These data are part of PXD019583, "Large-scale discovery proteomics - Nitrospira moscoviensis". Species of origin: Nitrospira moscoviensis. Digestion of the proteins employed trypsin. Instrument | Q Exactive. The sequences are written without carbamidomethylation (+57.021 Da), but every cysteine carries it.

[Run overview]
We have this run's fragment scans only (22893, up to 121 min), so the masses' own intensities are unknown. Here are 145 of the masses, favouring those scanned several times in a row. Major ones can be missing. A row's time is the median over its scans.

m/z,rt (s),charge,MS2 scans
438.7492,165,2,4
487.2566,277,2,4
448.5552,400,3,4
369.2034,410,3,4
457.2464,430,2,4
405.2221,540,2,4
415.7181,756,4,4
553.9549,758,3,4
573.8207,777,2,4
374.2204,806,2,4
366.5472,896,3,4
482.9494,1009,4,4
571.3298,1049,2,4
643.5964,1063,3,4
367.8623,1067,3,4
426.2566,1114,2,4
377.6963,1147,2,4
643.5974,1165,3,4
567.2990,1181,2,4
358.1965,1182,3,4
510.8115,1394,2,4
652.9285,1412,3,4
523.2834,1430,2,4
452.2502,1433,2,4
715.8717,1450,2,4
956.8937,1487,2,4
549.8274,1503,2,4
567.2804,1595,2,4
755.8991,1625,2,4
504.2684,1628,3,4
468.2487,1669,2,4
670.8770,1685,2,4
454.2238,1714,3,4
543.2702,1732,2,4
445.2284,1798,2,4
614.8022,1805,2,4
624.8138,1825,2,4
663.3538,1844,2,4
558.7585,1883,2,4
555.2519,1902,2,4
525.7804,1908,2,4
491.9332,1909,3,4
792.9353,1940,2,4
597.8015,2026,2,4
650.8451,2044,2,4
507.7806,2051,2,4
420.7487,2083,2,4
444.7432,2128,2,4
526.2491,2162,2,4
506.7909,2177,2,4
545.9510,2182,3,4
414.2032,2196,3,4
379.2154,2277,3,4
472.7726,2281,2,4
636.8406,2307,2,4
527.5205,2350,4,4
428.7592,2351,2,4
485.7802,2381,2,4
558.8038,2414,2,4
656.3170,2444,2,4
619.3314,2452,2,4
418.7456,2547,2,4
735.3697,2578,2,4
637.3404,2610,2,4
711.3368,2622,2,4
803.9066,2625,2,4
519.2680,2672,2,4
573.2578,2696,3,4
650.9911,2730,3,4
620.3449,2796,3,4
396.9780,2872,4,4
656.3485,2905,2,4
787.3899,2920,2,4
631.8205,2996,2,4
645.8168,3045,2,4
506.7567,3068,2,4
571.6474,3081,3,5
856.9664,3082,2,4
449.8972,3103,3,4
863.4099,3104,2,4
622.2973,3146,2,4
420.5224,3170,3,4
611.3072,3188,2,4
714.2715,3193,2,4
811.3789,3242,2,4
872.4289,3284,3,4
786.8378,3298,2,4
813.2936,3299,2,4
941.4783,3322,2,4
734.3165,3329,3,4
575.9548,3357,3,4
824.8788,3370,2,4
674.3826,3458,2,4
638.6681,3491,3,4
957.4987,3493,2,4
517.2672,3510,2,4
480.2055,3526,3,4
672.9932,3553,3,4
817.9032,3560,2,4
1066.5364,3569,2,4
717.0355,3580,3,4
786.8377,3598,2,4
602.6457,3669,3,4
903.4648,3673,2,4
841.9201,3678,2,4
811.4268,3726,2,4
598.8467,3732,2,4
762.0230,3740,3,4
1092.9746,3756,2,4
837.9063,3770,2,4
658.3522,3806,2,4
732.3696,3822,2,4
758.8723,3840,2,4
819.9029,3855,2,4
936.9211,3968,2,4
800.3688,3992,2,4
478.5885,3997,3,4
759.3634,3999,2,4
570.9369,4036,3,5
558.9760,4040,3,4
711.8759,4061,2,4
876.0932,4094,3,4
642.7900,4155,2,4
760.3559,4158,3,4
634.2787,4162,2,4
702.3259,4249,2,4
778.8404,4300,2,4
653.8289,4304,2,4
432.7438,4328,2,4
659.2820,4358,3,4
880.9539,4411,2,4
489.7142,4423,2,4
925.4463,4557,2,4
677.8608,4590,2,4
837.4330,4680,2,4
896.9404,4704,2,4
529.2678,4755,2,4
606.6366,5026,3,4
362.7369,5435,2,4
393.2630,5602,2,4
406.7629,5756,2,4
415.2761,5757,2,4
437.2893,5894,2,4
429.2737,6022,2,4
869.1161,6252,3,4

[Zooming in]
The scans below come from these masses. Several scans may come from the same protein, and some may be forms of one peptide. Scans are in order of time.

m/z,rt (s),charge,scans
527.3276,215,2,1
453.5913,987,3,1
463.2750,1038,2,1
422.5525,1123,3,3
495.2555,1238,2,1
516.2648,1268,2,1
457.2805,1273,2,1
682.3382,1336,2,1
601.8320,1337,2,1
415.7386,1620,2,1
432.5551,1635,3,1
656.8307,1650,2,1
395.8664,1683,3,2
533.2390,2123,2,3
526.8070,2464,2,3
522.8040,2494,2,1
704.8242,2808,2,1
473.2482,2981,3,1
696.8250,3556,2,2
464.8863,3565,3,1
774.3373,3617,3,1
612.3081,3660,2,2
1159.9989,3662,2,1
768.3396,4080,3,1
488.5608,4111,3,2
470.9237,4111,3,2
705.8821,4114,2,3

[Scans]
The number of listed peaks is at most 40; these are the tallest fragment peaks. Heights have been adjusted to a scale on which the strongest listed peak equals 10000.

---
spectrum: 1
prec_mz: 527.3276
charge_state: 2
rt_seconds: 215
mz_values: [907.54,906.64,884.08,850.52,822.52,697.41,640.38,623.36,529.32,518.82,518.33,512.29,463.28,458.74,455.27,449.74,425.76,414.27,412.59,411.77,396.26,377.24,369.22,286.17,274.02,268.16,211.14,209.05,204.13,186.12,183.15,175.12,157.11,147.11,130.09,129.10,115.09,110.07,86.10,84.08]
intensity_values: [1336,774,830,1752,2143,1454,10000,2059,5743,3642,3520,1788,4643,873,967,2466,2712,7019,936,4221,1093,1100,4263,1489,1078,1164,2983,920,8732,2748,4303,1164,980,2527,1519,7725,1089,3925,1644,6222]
Proposed sequence: RAVAGGKPLGK
Probability: 99%
Source protein: CBS domain-containing protein (NITMOv2_1735, A0A0K2GB32)
Ions assigned: 84.08 imm K-NH3, 86.10 imm L/I, 129.10 y1-H2O, 130.09 y1-NH3, 147.11 y1, 183.15 internal PL-CO, 186.12 y2-H2O, 204.13 y2, 211.14 internal PL, 268.16 internal PLG, 369.22 b8 2+, 396.26 y4-H2O, 414.27 y4, 425.76 b9 2+, 455.27 b5, 512.29 b6, 518.33 parent-H2O 2+, 518.82 parent-NH3 2+, 623.36 b7-NH3, 640.38 b7, 850.52 b9, 907.54 b10

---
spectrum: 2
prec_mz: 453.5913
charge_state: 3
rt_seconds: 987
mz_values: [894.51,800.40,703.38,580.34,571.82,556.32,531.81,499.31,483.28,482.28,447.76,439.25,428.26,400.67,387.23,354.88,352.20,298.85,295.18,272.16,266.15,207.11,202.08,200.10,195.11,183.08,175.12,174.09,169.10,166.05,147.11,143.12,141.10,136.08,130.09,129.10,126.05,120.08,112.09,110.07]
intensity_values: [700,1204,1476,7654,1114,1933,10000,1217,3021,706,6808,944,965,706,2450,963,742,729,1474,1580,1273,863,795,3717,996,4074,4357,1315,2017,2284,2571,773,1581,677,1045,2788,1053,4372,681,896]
Proposed sequence: AQPPAPAVQPARR
Probability: 99%
Source protein: Putative Helicase (N-terminal) (NITMOv2_2416, A0A0K2GCZ4)
Ions assigned: 112.09 imm R-NH3, 141.10 internal PA-CO, 169.10 internal PA, 175.12 y1, 183.08 b2-NH3, 195.11 internal PP, 200.10 b2, 266.15 internal PPA, 354.88 y10 3+, 387.23 y11 3+, 439.25 y8-NH3 2+, 447.76 y8 2+, 482.28 y4-NH3, 483.28 y9 2+, 499.31 y4, 531.81 y10 2+, 571.82 y11-NH3 2+, 580.34 y11 2+, 894.51 y8

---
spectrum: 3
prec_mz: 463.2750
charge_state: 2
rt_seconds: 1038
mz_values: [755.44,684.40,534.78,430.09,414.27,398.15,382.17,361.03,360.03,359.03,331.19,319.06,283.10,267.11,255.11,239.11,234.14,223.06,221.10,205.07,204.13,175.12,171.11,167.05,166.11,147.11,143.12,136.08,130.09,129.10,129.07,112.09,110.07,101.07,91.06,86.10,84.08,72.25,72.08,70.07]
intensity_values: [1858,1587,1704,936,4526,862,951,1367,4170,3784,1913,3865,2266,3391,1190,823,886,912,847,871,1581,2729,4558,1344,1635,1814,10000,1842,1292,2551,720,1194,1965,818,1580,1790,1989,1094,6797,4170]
Compared with scan 1, the neutral mass is about 128.11 Da lighter. The peaks in common include scan 1's y1, y2 and y4.
Proposed sequence: AVAGGK[+27.9949]PLGK
Probability: 90%
Source protein: CBS domain-containing protein (NITMOv2_1735, A0A0K2GB32)
Ions assigned: 70.07 imm P, 72.08 imm V, 84.08 imm K-NH3, 86.10 imm L/I, 101.07 internal AG-CO, 129.07 internal AG, 129.10 y1-H2O, 130.09 y1-NH3, 143.12 a2, 147.11 y1, 171.11 b2, 204.13 y2, 414.27 y4, 684.40 y7, 755.44 y8

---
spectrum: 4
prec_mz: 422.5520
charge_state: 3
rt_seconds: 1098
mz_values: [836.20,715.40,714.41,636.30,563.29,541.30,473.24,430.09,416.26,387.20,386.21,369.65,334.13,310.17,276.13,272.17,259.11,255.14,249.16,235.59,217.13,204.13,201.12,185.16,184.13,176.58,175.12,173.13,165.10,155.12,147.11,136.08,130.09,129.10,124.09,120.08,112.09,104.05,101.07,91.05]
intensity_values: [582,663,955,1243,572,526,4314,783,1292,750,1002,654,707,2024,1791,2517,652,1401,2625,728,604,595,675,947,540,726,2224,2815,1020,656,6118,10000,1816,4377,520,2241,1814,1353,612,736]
Proposed sequence: KTELSAYSNPR
Probability: 99%
Source protein: DNA gyrase subunit A (gyrA, A0A0K2G694)
Ions assigned: 112.09 imm R-NH3, 136.08 imm Y, 175.12 y1, 255.14 y2-NH3, 272.17 y2, 386.21 y3, 473.24 y4, 541.30 b5-H2O, 636.30 y5

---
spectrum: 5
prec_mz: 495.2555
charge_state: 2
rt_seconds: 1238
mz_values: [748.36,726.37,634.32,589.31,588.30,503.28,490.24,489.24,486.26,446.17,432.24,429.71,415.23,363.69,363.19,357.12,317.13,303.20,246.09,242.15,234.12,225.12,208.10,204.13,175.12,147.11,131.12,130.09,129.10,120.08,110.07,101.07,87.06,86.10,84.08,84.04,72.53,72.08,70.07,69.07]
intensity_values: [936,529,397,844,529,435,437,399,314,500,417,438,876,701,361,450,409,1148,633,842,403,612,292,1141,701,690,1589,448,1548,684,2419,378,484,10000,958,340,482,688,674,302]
Proposed sequence: IQNMAEVGK
Probability: 99%
Source protein: Tryptophan synthase alpha chain (trpA, A0A0K2GCL9)
Ions assigned: 72.08 imm V, 84.04 imm E-H2O, 84.08 imm K-NH3, 86.10 imm L/I, 87.06 imm N, 101.07 imm Q, 129.10 y1-H2O, 130.09 y1-NH3, 147.11 y1, 204.13 y2, 225.12 b2-NH3, 242.15 b2, 246.09 internal NM, 303.20 y3, 317.13 internal NMA, 429.71 y8-H2O 2+, 432.24 y4, 446.17 internal NMAE, 503.28 y5, 634.32 y6, 748.36 y7

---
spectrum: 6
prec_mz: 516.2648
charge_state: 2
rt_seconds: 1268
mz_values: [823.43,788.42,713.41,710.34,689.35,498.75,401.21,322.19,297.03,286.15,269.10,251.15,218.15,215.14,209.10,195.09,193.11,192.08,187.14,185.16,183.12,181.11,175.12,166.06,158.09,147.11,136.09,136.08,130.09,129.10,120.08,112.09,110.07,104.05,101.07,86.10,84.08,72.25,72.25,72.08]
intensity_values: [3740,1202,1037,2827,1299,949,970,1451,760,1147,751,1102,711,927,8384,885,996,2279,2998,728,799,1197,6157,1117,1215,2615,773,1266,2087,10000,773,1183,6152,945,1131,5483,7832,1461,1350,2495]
Proposed sequence: AHLTASFER
Probability: 90%
Source protein: Pup deamidase/depupylase (dop, A0A0K2G8D5)
Ions assigned: 86.10 imm L/I, 110.07 imm H, 112.09 imm R-NH3, 120.08 imm F, 158.09 y1-NH3, 175.12 y1, 181.11 a2, 187.14 internal LT-CO, 209.10 b2, 215.14 internal LT, 251.15 internal HL, 286.15 y2-H2O, 322.19 b3, 710.34 y6, 823.43 y7

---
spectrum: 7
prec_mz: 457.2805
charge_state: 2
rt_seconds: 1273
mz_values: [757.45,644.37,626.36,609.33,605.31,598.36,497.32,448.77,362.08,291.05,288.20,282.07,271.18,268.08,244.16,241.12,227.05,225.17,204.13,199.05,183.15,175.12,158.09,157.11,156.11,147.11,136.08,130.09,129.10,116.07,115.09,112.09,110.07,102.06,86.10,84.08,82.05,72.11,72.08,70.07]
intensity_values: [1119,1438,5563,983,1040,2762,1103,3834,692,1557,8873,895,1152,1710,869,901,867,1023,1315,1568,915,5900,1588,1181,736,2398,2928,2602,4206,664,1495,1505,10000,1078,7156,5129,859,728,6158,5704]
Proposed sequence: RLGVAEIR
Probability: 99%
Source protein: Proteasome subunit alpha (prcA, A0A0K2GH61)
Ions assigned: 72.08 imm V, 86.10 imm L/I, 102.06 imm E, 112.09 imm R-NH3, 157.11 y1-H2O, 158.09 y1-NH3, 175.12 y1, 271.18 y2-NH3, 288.20 y2, 448.77 parent-NH3 2+, 497.32 b5, 598.36 a6, 609.33 b6-NH3, 626.36 b6, 644.37 y6, 757.45 y7

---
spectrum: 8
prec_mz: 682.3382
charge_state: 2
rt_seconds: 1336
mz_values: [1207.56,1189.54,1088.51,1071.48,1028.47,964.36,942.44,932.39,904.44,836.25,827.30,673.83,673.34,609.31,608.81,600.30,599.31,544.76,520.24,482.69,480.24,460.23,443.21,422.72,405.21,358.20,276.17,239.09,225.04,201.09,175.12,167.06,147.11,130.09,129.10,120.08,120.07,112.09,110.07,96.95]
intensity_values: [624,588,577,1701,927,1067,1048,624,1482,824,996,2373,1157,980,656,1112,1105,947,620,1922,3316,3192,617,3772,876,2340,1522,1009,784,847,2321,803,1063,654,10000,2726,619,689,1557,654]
Proposed sequence: FKEDEVRPMGR
Probability: 99%
Source protein: DNA gyrase subunit A (gyrA, A0A0K2G694)
Ions assigned: 112.09 imm R-NH3, 120.08 imm F, 175.12 y1, 276.17 b2, 358.20 y6 2+, 405.21 b3, 422.72 y7 2+, 443.21 y4-NH3, 460.23 y4, 480.24 y8 2+, 520.24 b4, 544.76 y9 2+, 599.31 y5-NH3, 600.30 y10-NH3 2+, 608.81 y10 2+, 609.31 y10 2+ isotope, 673.34 parent-H2O 2+, 673.83 parent-NH3 2+, 904.44 b7, 942.44 y8-NH3, 1071.48 y9-NH3, 1088.51 y9, 1189.54 b10

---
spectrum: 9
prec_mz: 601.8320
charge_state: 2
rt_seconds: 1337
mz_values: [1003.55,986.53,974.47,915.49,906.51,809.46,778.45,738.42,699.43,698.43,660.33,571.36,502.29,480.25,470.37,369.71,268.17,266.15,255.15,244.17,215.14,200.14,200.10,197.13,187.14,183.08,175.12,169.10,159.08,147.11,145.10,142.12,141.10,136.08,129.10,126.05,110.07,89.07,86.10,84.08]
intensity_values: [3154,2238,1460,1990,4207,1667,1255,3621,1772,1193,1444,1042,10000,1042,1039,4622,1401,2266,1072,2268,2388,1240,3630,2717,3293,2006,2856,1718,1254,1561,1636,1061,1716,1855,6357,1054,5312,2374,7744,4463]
Compared with scan 2, this peptide measures about 156.10 Da lighter. Shared peaks include scan 2's b2 and y1. Moved by the same mass, divided by the ion's charge: scan 2's y8 to 738.42 (y7 here), y8 2+ to 369.71 (y7 2+ here), y11 2+ to 502.29 (y10 2+ here).
Proposed sequence: AQPPAPAVQPAR
Probability: 90%
Source protein: Putative Helicase (N-terminal) (NITMOv2_2416, A0A0K2GCZ4)
Ions assigned: 175.12 y1, 183.08 b2-NH3, 200.10 b2, 266.15 internal PPA, 268.17 internal PAV, 369.71 y7 2+, 502.29 y10 2+, 738.42 y7, 809.46 y8, 906.51 y9, 1003.55 y10

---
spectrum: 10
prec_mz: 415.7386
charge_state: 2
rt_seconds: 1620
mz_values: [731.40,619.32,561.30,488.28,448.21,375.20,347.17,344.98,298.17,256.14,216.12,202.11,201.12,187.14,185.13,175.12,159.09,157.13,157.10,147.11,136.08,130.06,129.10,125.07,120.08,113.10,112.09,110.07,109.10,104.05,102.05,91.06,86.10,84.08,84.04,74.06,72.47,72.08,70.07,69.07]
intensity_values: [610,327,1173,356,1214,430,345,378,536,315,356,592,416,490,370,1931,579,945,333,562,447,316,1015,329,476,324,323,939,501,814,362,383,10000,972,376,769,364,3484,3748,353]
Proposed sequence: VGILTGDR
Probability: 99%
Source protein: Putative Helicase (N-terminal) (NITMOv2_2416, A0A0K2GCZ4)
Ions assigned: 72.08 imm V, 74.06 imm T, 86.10 imm L/I, 112.09 imm R-NH3, 129.10 a2, 157.10 b2, 175.12 y1, 347.17 y3, 448.21 y4, 561.30 y5, 731.40 y7

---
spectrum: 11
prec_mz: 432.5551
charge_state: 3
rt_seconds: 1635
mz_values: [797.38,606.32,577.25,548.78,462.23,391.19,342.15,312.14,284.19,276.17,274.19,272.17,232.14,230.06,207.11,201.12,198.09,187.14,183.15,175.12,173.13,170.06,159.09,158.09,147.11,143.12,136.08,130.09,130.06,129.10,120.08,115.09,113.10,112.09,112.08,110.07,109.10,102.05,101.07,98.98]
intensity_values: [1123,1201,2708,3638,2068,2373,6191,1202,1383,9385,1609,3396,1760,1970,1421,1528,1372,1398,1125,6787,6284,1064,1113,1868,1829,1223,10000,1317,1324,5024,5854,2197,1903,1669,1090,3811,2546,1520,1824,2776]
Proposed sequence: GKGSYLIDTEGR
Probability: 90%
Source protein: Adenosylmethionine-8-amino-7-oxononanoate aminotransferase (bioA, A0A0K2GFS8)
Ions assigned: 102.05 imm E, 112.09 imm R-NH3, 136.08 imm Y, 158.09 y1-NH3, 175.12 y1, 232.14 y2, 462.23 y4, 577.25 y5, 606.32 b6

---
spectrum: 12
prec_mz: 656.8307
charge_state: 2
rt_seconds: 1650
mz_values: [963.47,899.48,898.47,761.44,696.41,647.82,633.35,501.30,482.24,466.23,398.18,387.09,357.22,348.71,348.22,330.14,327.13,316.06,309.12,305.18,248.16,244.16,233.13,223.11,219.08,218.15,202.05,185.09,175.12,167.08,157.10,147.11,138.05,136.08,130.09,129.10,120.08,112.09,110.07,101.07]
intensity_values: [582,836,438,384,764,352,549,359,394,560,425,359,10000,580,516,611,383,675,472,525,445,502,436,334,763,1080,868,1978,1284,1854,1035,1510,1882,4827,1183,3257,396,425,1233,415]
Proposed sequence: [-17.0265]-QSQGTDPTALRR
Probability: 90%
Source protein: Putative Permease, YjgP/YjgQ family (NITMOv2_1859, A0A0K2GBN2)
Ions assigned: 101.07 imm Q, 112.09 imm R-NH3, 175.12 y1, 309.12 b3-H2O, 327.13 b3, 348.22 y6-H2O 2+, 348.71 y6-NH3 2+, 357.22 y6 2+, 647.82 parent-H2O 2+, 696.41 y6-NH3

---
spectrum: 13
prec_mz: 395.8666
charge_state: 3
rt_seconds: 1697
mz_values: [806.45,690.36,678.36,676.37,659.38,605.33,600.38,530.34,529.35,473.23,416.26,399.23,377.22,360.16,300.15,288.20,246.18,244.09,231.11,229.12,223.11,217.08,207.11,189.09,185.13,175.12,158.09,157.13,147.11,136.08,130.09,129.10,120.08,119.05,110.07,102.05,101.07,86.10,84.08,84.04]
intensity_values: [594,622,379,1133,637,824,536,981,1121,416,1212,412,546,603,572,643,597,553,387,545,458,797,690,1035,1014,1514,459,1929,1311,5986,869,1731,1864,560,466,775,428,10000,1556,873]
Proposed sequence: YSEFENLRK
Probability: 99%
Source protein: Proteasome subunit alpha (prcA, A0A0K2GH61)
Ions assigned: 84.04 imm E-H2O, 84.08 imm K-NH3, 86.10 imm L/I, 102.05 imm E, 120.08 imm F, 129.10 y1-H2O, 130.09 y1-NH3, 136.08 imm Y, 147.11 y1, 189.09 internal SE-CO, 217.08 internal SE, 223.11 a2, 244.09 internal EN, 530.34 y4, 659.38 y5, 806.45 y6

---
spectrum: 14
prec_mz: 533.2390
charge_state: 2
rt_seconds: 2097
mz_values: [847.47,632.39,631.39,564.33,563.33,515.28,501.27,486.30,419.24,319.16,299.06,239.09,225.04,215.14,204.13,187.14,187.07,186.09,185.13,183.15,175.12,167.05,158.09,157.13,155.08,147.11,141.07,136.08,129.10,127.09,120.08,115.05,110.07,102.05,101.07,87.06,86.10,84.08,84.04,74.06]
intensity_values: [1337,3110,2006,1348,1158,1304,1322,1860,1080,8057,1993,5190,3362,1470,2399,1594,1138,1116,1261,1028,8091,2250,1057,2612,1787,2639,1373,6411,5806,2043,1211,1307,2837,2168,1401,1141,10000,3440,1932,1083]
Proposed sequence: GPGTNWYDR
Probability: 90%
Source protein: T6SS Phospholipase effector Tle1-like catalytic domain-containing protein (NITMOv2_1396, A0A0K2GA44)
Ions assigned: 74.06 imm T, 87.06 imm N, 127.09 a2, 136.08 imm Y, 155.08 b2, 158.09 y1-NH3, 175.12 y1

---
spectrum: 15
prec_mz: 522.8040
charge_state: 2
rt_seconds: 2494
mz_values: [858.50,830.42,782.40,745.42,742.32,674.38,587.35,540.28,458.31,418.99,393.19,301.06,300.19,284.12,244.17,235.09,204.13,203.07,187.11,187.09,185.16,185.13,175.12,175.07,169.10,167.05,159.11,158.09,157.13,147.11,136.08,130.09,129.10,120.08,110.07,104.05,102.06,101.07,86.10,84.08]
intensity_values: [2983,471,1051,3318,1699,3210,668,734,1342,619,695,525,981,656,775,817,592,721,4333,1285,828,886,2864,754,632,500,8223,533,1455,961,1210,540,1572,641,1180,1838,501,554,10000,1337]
Proposed sequence: SVLASEALVR
Probability: 99%
Source protein: DNA gyrase subunit A (gyrA, A0A0K2G694)
Ions assigned: 86.10 imm L/I, 102.06 imm E, 157.13 internal LA-CO, 158.09 y1-NH3, 159.11 a2, 169.10 b2-H2O, 175.12 y1, 185.13 internal LA, 187.11 b2, 300.19 b3, 458.31 y4, 587.35 y5, 674.38 y6, 745.42 y7, 858.50 y8

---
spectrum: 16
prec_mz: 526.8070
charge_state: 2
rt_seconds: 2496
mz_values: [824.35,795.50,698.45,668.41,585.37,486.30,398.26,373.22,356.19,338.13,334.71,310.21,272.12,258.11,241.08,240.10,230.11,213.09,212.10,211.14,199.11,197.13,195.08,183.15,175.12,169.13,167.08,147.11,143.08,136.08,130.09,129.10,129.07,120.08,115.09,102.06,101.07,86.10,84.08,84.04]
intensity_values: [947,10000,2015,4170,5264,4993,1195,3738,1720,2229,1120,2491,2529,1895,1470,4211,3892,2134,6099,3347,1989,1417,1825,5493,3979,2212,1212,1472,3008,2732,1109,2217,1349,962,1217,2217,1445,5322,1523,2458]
Proposed sequence: QEPLVLPTR
Probability: 99%
Source protein: DNA gyrase subunit A (gyrA, A0A0K2G694)
Ions assigned: 84.04 imm E-H2O, 86.10 imm L/I, 101.07 a1, 102.06 imm E, 175.12 y1, 183.15 internal PL-CO, 199.11 internal PT, 211.14 internal PL, 230.11 a2, 240.10 b2-H2O, 241.08 b2-NH3, 258.11 b2, 310.21 internal PLV, 338.13 b3-NH3, 356.19 y3-NH3, 373.22 y3, 398.26 y7 2+, 486.30 y4, 585.37 y5, 698.45 y6, 795.50 y7

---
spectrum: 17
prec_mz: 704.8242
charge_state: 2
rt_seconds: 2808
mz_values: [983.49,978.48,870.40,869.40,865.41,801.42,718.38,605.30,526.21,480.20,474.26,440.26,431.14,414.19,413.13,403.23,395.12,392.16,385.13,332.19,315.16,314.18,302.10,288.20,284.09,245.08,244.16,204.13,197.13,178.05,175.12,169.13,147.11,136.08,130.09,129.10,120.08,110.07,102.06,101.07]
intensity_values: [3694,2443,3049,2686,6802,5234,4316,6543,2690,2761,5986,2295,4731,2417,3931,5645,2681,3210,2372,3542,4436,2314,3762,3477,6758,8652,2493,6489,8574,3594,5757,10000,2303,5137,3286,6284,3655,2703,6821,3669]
Proposed sequence: EGDEIM[+15.9949]LMAAQGK
Probability: 99%
Source protein: DNA gyrase subunit A (gyrA, A0A0K2G694)
Ions assigned: 101.07 imm Q, 102.06 a1, 129.10 y1-H2O, 130.09 y1-NH3, 147.11 y1, 204.13 y2, 245.08 internal DE, 284.09 b3-H2O, 302.10 b3, 315.16 y3-NH3, 332.19 y3, 392.16 internal M[+15.9949]LM, 403.23 y4, 413.13 b4-H2O, 431.14 b4, 474.26 y5, 526.21 b5-H2O, 605.30 y6, 718.38 y7, 801.42 y8-CH4SO, 865.41 y8

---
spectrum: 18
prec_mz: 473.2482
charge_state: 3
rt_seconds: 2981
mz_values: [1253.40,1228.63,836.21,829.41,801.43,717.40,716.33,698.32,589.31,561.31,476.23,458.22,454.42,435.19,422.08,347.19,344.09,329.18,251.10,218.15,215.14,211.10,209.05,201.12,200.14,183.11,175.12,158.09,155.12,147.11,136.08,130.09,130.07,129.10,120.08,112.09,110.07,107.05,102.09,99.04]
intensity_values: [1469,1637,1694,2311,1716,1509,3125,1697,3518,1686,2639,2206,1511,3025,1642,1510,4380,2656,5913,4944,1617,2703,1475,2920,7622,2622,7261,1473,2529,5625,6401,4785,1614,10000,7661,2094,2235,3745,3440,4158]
Proposed sequence: DYRPPSLLEEAK
Probability: 99%
Source protein: T6SS Phospholipase effector Tle1-like catalytic domain-containing protein (NITMOv2_1396, A0A0K2GA44)
Ions assigned: 112.09 imm R-NH3, 129.10 y1-H2O, 130.09 y1-NH3, 136.08 imm Y, 147.11 y1, 200.14 y2-H2O, 201.12 y2-NH3, 218.15 y2, 251.10 a2, 329.18 y3-H2O, 347.19 y3, 435.19 b3, 458.22 y4-H2O, 476.23 y4, 561.31 y10-H2O 2+, 589.31 y5, 698.32 b6-H2O, 716.33 b6, 829.41 b7

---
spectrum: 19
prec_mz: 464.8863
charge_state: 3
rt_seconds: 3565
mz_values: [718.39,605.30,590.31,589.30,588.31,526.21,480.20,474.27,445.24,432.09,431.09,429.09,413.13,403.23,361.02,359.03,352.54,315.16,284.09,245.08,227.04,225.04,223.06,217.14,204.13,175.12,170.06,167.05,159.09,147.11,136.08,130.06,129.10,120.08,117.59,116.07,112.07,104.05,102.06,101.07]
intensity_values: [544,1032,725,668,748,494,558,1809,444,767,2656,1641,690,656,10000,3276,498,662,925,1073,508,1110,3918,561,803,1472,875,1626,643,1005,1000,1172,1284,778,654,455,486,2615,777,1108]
Against scan 17, the neutral mass is about 16.00 Da lighter. Shared peaks include that scan's y1, y2, y4, y5, y6 and y7.
Proposed sequence: EGDEIMLMAAQGK
Probability: 99%
Source protein: DNA gyrase subunit A (gyrA, A0A0K2G694)
Ions assigned: 101.07 imm Q, 102.06 a1, 104.05 imm M, 129.10 y1-H2O, 147.11 y1, 204.13 y2, 284.09 b3-H2O, 315.16 y3-NH3, 403.23 y4, 413.13 b4-H2O, 474.27 y5, 526.21 b5-H2O, 605.30 y6, 718.39 y7

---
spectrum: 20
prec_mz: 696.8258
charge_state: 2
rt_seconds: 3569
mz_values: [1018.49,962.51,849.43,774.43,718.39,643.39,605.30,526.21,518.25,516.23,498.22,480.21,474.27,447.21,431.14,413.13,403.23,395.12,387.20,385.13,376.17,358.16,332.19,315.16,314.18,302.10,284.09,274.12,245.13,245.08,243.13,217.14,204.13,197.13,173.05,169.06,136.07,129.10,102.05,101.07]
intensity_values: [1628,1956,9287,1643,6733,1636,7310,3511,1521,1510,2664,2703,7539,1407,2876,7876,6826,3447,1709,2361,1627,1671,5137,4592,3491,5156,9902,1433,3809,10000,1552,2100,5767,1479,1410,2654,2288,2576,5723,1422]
Same neutral mass as scan 19, at another charge and at about the same time. The peaks in common include that scan's y2, y4, y5, y6 and y7.
Proposed sequence: EGDEIMLMAAQGK
Probability: 99%
Source protein: DNA gyrase subunit A (gyrA, A0A0K2G694)
Ions assigned: 101.07 imm Q, 102.05 a1, 129.10 y1-H2O, 169.06 b2-H2O, 173.05 internal GD, 204.13 y2, 217.14 internal IM-CO, 243.13 internal EI, 245.08 internal DE, 245.13 internal IM, 274.12 internal MAA, 284.09 b3-H2O, 302.10 b3, 314.18 y3-H2O, 315.16 y3-NH3, 332.19 y3, 358.16 internal DEI, 376.17 internal MLM, 387.20 internal LMAA, 403.23 y4, 413.13 b4-H2O, 431.14 b4, 447.21 internal MLMA, 474.27 y5, 526.21 b5-H2O, 605.30 y6, 718.39 y7, 849.43 y8, 962.51 y9

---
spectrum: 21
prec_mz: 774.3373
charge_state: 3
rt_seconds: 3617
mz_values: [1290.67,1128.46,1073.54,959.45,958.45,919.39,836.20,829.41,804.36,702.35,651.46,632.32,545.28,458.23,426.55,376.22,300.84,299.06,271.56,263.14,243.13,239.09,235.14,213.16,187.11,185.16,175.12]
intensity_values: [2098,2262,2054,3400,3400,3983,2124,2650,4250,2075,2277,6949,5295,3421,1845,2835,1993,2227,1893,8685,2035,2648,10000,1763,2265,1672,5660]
Proposed sequence: YVLVDGQGNYGSM[+15.9949]DGDSPAAMR picked at isotope +2
Probability: 90%
Source protein: DNA gyrase subunit A (gyrA, A0A0K2G694)
Ions assigned: 175.12 y1, 185.16 internal VL-CO, 213.16 internal VL, 235.14 a2, 263.14 b2, 376.22 b3, 545.28 y5, 632.32 y6, 804.36 y8, 919.39 y9

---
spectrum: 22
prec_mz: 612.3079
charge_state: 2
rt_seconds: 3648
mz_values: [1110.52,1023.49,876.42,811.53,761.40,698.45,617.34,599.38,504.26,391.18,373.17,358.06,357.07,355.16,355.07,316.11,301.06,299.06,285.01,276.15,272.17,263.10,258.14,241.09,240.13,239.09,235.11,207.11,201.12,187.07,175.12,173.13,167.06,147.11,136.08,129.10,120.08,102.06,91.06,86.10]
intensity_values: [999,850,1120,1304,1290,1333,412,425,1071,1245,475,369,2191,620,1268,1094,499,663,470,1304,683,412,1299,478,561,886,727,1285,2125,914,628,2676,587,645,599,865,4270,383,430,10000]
Proposed sequence: ISFDGSIIDEK
Probability: 99%
Source protein: Proteasome subunit alpha (prcA, A0A0K2GH61)
Ions assigned: 86.10 imm L/I, 102.06 imm E, 120.08 imm F, 129.10 y1-H2O, 147.11 y1, 173.13 a2, 201.12 b2, 207.11 internal SF-CO, 235.11 internal SF, 258.14 y2-H2O, 263.10 internal FD, 276.15 y2, 373.17 y3-H2O, 391.18 y3, 504.26 y4, 617.34 y5, 761.40 y7, 876.42 y8, 1023.49 y9, 1110.52 y10

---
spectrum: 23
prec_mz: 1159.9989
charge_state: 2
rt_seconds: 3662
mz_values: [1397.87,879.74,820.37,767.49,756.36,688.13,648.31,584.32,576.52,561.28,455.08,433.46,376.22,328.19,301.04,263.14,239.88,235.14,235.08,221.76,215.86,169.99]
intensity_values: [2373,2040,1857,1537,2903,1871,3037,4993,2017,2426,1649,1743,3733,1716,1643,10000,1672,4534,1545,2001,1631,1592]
Proposed sequence: YVLVDGQGNYGSMDGDSPAAM[+15.9949]R
Probability: 60%
Source protein: DNA gyrase subunit A (gyrA, A0A0K2G694), if the peptide is right
Ions assigned: 235.14 a2, 263.14 b2, 328.19 internal LVD, 376.22 b3, 561.28 y5, 584.32 y6-CH4SO, 648.31 y6, 756.36 y8-CH4SO, 820.37 y8

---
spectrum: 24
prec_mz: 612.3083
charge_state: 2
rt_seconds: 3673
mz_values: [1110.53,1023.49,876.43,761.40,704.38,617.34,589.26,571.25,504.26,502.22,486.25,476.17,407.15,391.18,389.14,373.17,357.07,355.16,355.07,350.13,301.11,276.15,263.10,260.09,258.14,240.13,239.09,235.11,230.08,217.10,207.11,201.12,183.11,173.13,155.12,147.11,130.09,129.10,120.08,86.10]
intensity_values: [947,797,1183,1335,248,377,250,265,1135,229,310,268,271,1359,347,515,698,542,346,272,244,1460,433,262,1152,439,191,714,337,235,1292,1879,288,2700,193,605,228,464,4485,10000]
The same precursor as scan 22 and at about the same time. The peaks in common include that scan's y2, y3, y4, y5, y7, y8, y9 and y10.
Proposed sequence: ISFDGSIIDEK
Probability: 99%
Source protein: Proteasome subunit alpha (prcA, A0A0K2GH61)
Ions assigned: 86.10 imm L/I, 120.08 imm F, 129.10 y1-H2O, 130.09 y1-NH3, 147.11 y1, 173.13 a2, 183.11 b2-H2O, 201.12 b2, 207.11 internal SF-CO, 217.10 internal SF-H2O, 235.11 internal SF, 258.14 y2-H2O, 260.09 internal DGS, 263.10 internal FD, 276.15 y2, 350.13 internal SFD, 373.17 y3-H2O, 391.18 y3, 407.15 internal SFDG, 486.25 y4-H2O, 502.22 b5-H2O, 504.26 y4, 589.26 b6-H2O, 617.34 y5, 704.38 y6, 761.40 y7, 876.43 y8, 1023.49 y9, 1110.53 y10

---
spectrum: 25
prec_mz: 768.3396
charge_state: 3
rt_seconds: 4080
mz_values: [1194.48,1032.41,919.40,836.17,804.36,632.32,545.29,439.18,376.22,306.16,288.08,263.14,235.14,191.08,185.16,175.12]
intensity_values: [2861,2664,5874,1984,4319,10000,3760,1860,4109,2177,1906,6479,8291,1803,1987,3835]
Proposed sequence: YVLVDGQGNYGSMDGDSPAAMR
Probability: 90%
Source protein: DNA gyrase subunit A (gyrA, A0A0K2G694)
Ions assigned: 175.12 y1, 235.14 a2, 263.14 b2, 288.08 internal DGD, 306.16 y2, 376.22 b3, 545.29 y5, 632.32 y6, 804.36 y8, 919.40 y9, 1032.41 y10-H2O, 1194.48 y12

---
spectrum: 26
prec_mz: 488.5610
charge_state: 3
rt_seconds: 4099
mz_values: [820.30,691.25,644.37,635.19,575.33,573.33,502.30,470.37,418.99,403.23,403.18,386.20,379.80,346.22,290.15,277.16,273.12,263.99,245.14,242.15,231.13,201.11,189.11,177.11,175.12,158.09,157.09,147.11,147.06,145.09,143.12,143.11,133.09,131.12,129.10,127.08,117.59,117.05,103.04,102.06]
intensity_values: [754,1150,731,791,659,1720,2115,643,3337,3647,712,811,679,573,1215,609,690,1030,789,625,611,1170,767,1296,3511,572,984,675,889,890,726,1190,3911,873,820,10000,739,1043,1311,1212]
Proposed sequence: LQPEGLEAAVLDR plus an iron(III) ion in place of three protons (+52.911 Da), site not determined
Probability: 90%
Source protein: Proteasome subunit alpha (prcA, A0A0K2GH61)
Ions assigned: 102.06 imm E, 158.09 y1-NH3, 175.12 y1, 242.15 b2, 273.12 y2-NH3, 290.15 y2, 386.20 y3-NH3, 403.23 y3, 502.30 y4, 573.33 y5, 644.37 y6, 691.25 b6, 820.30 b7

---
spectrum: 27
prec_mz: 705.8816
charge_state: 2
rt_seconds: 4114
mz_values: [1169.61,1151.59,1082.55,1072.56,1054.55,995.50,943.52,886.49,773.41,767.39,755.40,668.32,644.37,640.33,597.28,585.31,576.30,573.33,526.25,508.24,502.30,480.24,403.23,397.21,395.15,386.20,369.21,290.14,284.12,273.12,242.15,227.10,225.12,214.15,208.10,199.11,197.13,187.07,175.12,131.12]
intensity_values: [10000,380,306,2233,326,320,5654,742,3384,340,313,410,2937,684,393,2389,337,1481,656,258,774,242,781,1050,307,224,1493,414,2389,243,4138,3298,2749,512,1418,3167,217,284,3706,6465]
Relative to scan 26, the neutral mass is about 52.91 Da lighter. Recurring here: that scan's b2, y1, y2, y3, y4, y5 and y6. Moved by the same mass: scan 26's b7 to 767.39.
Proposed sequence: LQPEGLEAAVLDR
Probability: 99%
Source protein: Proteasome subunit alpha (prcA, A0A0K2GH61)
Ions assigned: 175.12 y1, 187.07 internal EG, 199.11 internal PE-CO, 214.15 a2, 225.12 b2-NH3, 227.10 internal PE, 242.15 b2, 273.12 y2-NH3, 284.12 internal PEG, 290.14 y2, 386.20 y3-NH3, 397.21 internal PEGL, 403.23 y3, 502.30 y4, 508.24 b5-NH3, 526.25 internal PEGLE, 573.33 y5, 576.30 y11-H2O 2+, 585.31 y11 2+, 597.28 internal PEGLEA, 640.33 y12-H2O 2+, 644.37 y6, 755.40 y7-H2O, 767.39 b7, 773.41 y7, 886.49 y8, 943.52 y9, 1054.55 y10-H2O, 1072.56 y10, 1151.59 y11-H2O, 1169.61 y11

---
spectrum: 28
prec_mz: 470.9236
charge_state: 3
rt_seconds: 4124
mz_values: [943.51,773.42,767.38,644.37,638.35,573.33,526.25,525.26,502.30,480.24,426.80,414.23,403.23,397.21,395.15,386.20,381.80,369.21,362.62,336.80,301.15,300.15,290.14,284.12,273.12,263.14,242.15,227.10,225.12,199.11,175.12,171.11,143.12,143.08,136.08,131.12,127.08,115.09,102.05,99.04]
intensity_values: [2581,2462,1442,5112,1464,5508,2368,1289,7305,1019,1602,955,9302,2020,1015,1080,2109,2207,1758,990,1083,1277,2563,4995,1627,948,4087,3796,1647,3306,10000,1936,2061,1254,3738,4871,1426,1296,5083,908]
Same neutral mass as scan 27, in a different charge state and at about the same time. The peaks in common include scan 27's y1, y2, y3, y4, y5, y6, y7 and y9.
Proposed sequence: LQPEGLEAAVLDR
Probability: 99%
Source protein: Proteasome subunit alpha (prcA, A0A0K2GH61)
Ions assigned: 102.05 imm E, 115.09 internal AA-CO, 143.08 internal AA, 143.12 internal GL-CO, 171.11 internal GL, 175.12 y1, 199.11 internal PE-CO, 225.12 b2-NH3, 227.10 internal PE, 242.15 b2, 273.12 y2-NH3, 284.12 internal PEG, 290.14 y2, 300.15 internal EGL, 386.20 y3-NH3, 397.21 internal PEGL, 403.23 y3, 502.30 y4, 525.26 b5, 526.25 internal PEGLE, 573.33 y5, 638.35 b6, 644.37 y6, 767.38 b7, 773.42 y7, 943.51 y9

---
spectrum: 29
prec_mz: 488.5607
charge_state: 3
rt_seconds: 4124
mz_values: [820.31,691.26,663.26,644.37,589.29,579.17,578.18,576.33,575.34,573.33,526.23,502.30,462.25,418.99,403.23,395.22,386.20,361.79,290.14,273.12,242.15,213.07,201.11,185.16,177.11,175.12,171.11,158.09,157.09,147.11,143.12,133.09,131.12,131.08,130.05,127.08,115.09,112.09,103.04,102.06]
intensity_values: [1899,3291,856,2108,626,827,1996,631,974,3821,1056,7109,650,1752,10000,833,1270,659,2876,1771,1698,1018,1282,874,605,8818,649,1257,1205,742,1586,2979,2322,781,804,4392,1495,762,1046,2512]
Same precursor as scan 26 and at about the same time. The peaks in common include that scan's b6, b7, y1, y2, y3, y4, y5 and y6.
Proposed sequence: LQPEGLEAAVLDR + an iron(III) ion in place of three protons (+52.911 Da) (site open)
Probability: 90%
Source protein: Proteasome subunit alpha (prcA, A0A0K2GH61)
Ions assigned: 102.06 imm E, 112.09 imm R-NH3, 143.12 internal GL-CO, 158.09 y1-NH3, 171.11 internal GL, 175.12 y1, 242.15 b2, 273.12 y2-NH3, 290.14 y2, 386.20 y3-NH3, 403.23 y3, 502.30 y4, 573.33 y5, 578.18 b5, 644.37 y6, 663.26 a6, 691.26 b6, 820.31 b7

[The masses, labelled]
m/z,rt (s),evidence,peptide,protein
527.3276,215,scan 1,RAVAGGKPLGK,CBS domain-containing protein (A0A0K2GB32)
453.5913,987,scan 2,AQPPAPAVQPARR,Putative Helicase (N-terminal) (A0A0K2GCZ4)
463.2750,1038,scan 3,AVAGGK[+27.9949]PLGK,CBS domain-containing protein (A0A0K2GB32)
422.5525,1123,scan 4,KTELSAYSNPR,gyrA
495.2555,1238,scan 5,IQNMAEVGK,trpA
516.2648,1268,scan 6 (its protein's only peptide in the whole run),AHLTASFER,dop (rests on one peptide)
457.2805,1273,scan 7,RLGVAEIR,prcA
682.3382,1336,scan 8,FKEDEVRPMGR,gyrA
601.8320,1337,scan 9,AQPPAPAVQPAR,Putative Helicase (N-terminal) (A0A0K2GCZ4)
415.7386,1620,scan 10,VGILTGDR,Putative Helicase (N-terminal) (A0A0K2GCZ4)
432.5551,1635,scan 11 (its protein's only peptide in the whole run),GKGSYLIDTEGR,bioA (rests on one peptide)
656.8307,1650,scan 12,[-17.0265]-QSQGTDPTALRR,"Putative Permease, YjgP/YjgQ family (A0A0K2GBN2)"
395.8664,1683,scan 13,YSEFENLRK,prcA
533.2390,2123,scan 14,GPGTNWYDR,T6SS Phospholipase effector Tle1-like catalytic domain-containing protein (A0A0K2GA44)
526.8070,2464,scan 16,QEPLVLPTR,gyrA
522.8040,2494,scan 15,SVLASEALVR,gyrA
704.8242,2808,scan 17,EGDEIM[+15.9949]LMAAQGK,gyrA
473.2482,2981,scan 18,DYRPPSLLEEAK,T6SS Phospholipase effector Tle1-like catalytic domain-containing protein (A0A0K2GA44)
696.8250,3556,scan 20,EGDEIMLMAAQGK,gyrA
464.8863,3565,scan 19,EGDEIMLMAAQGK,gyrA
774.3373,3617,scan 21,YVLVDGQGNYGSM[+15.9949]DGDSPAAMR picked at isotope +2,gyrA
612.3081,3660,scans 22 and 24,ISFDGSIIDEK,prcA
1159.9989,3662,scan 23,YVLVDGQGNYGSMDGDSPAAM[+15.9949]R (uncertain),"gyrA, if the peptide is right"
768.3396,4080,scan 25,YVLVDGQGNYGSMDGDSPAAMR,gyrA
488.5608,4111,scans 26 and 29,"LQPEGLEAAVLDR and an iron(III) ion in place of three protons (+52.911 Da), position not fixed by the fragments",prcA
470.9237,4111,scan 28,LQPEGLEAAVLDR,prcA
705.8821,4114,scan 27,LQPEGLEAAVLDR,prcA

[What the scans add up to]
- Scans 1 and 3: 2 peptides of CBS domain-containing protein (NITMOv2_1735, A0A0K2GB32). These scans cover residues 57-67 of its 144 residues.
- Scans 2, 9 and 10: 3 peptides of Putative Helicase (N-terminal) (NITMOv2_2416, A0A0K2GCZ4). These scans cover residues 67-79 and 190-197 of its 353 residues.
- Scans 4, 8, 15, 16, 17, 19, 20, 21 and 25: 6 peptides of DNA gyrase subunit A (gyrA, A0A0K2G694). These scans cover residues 99-120, 153-161, 456-465, 623-633, 672-682 and 759-771 of its 824 residues. Scan 23 may belong here too.
- Scans 7, 13, 22, 24, 26, 27, 28 and 29: 4 peptides of Proteasome subunit alpha (prcA, A0A0K2GH61). These scans cover residues 70-78, 141-151, 197-209 and 218-225 of its 231 residues.
- Scans 14 and 18: 2 peptides of T6SS Phospholipase effector Tle1-like catalytic domain-containing protein (NITMOv2_1396, A0A0K2GA44). These scans cover residues 46-54 and 323-334 of its 339 residues.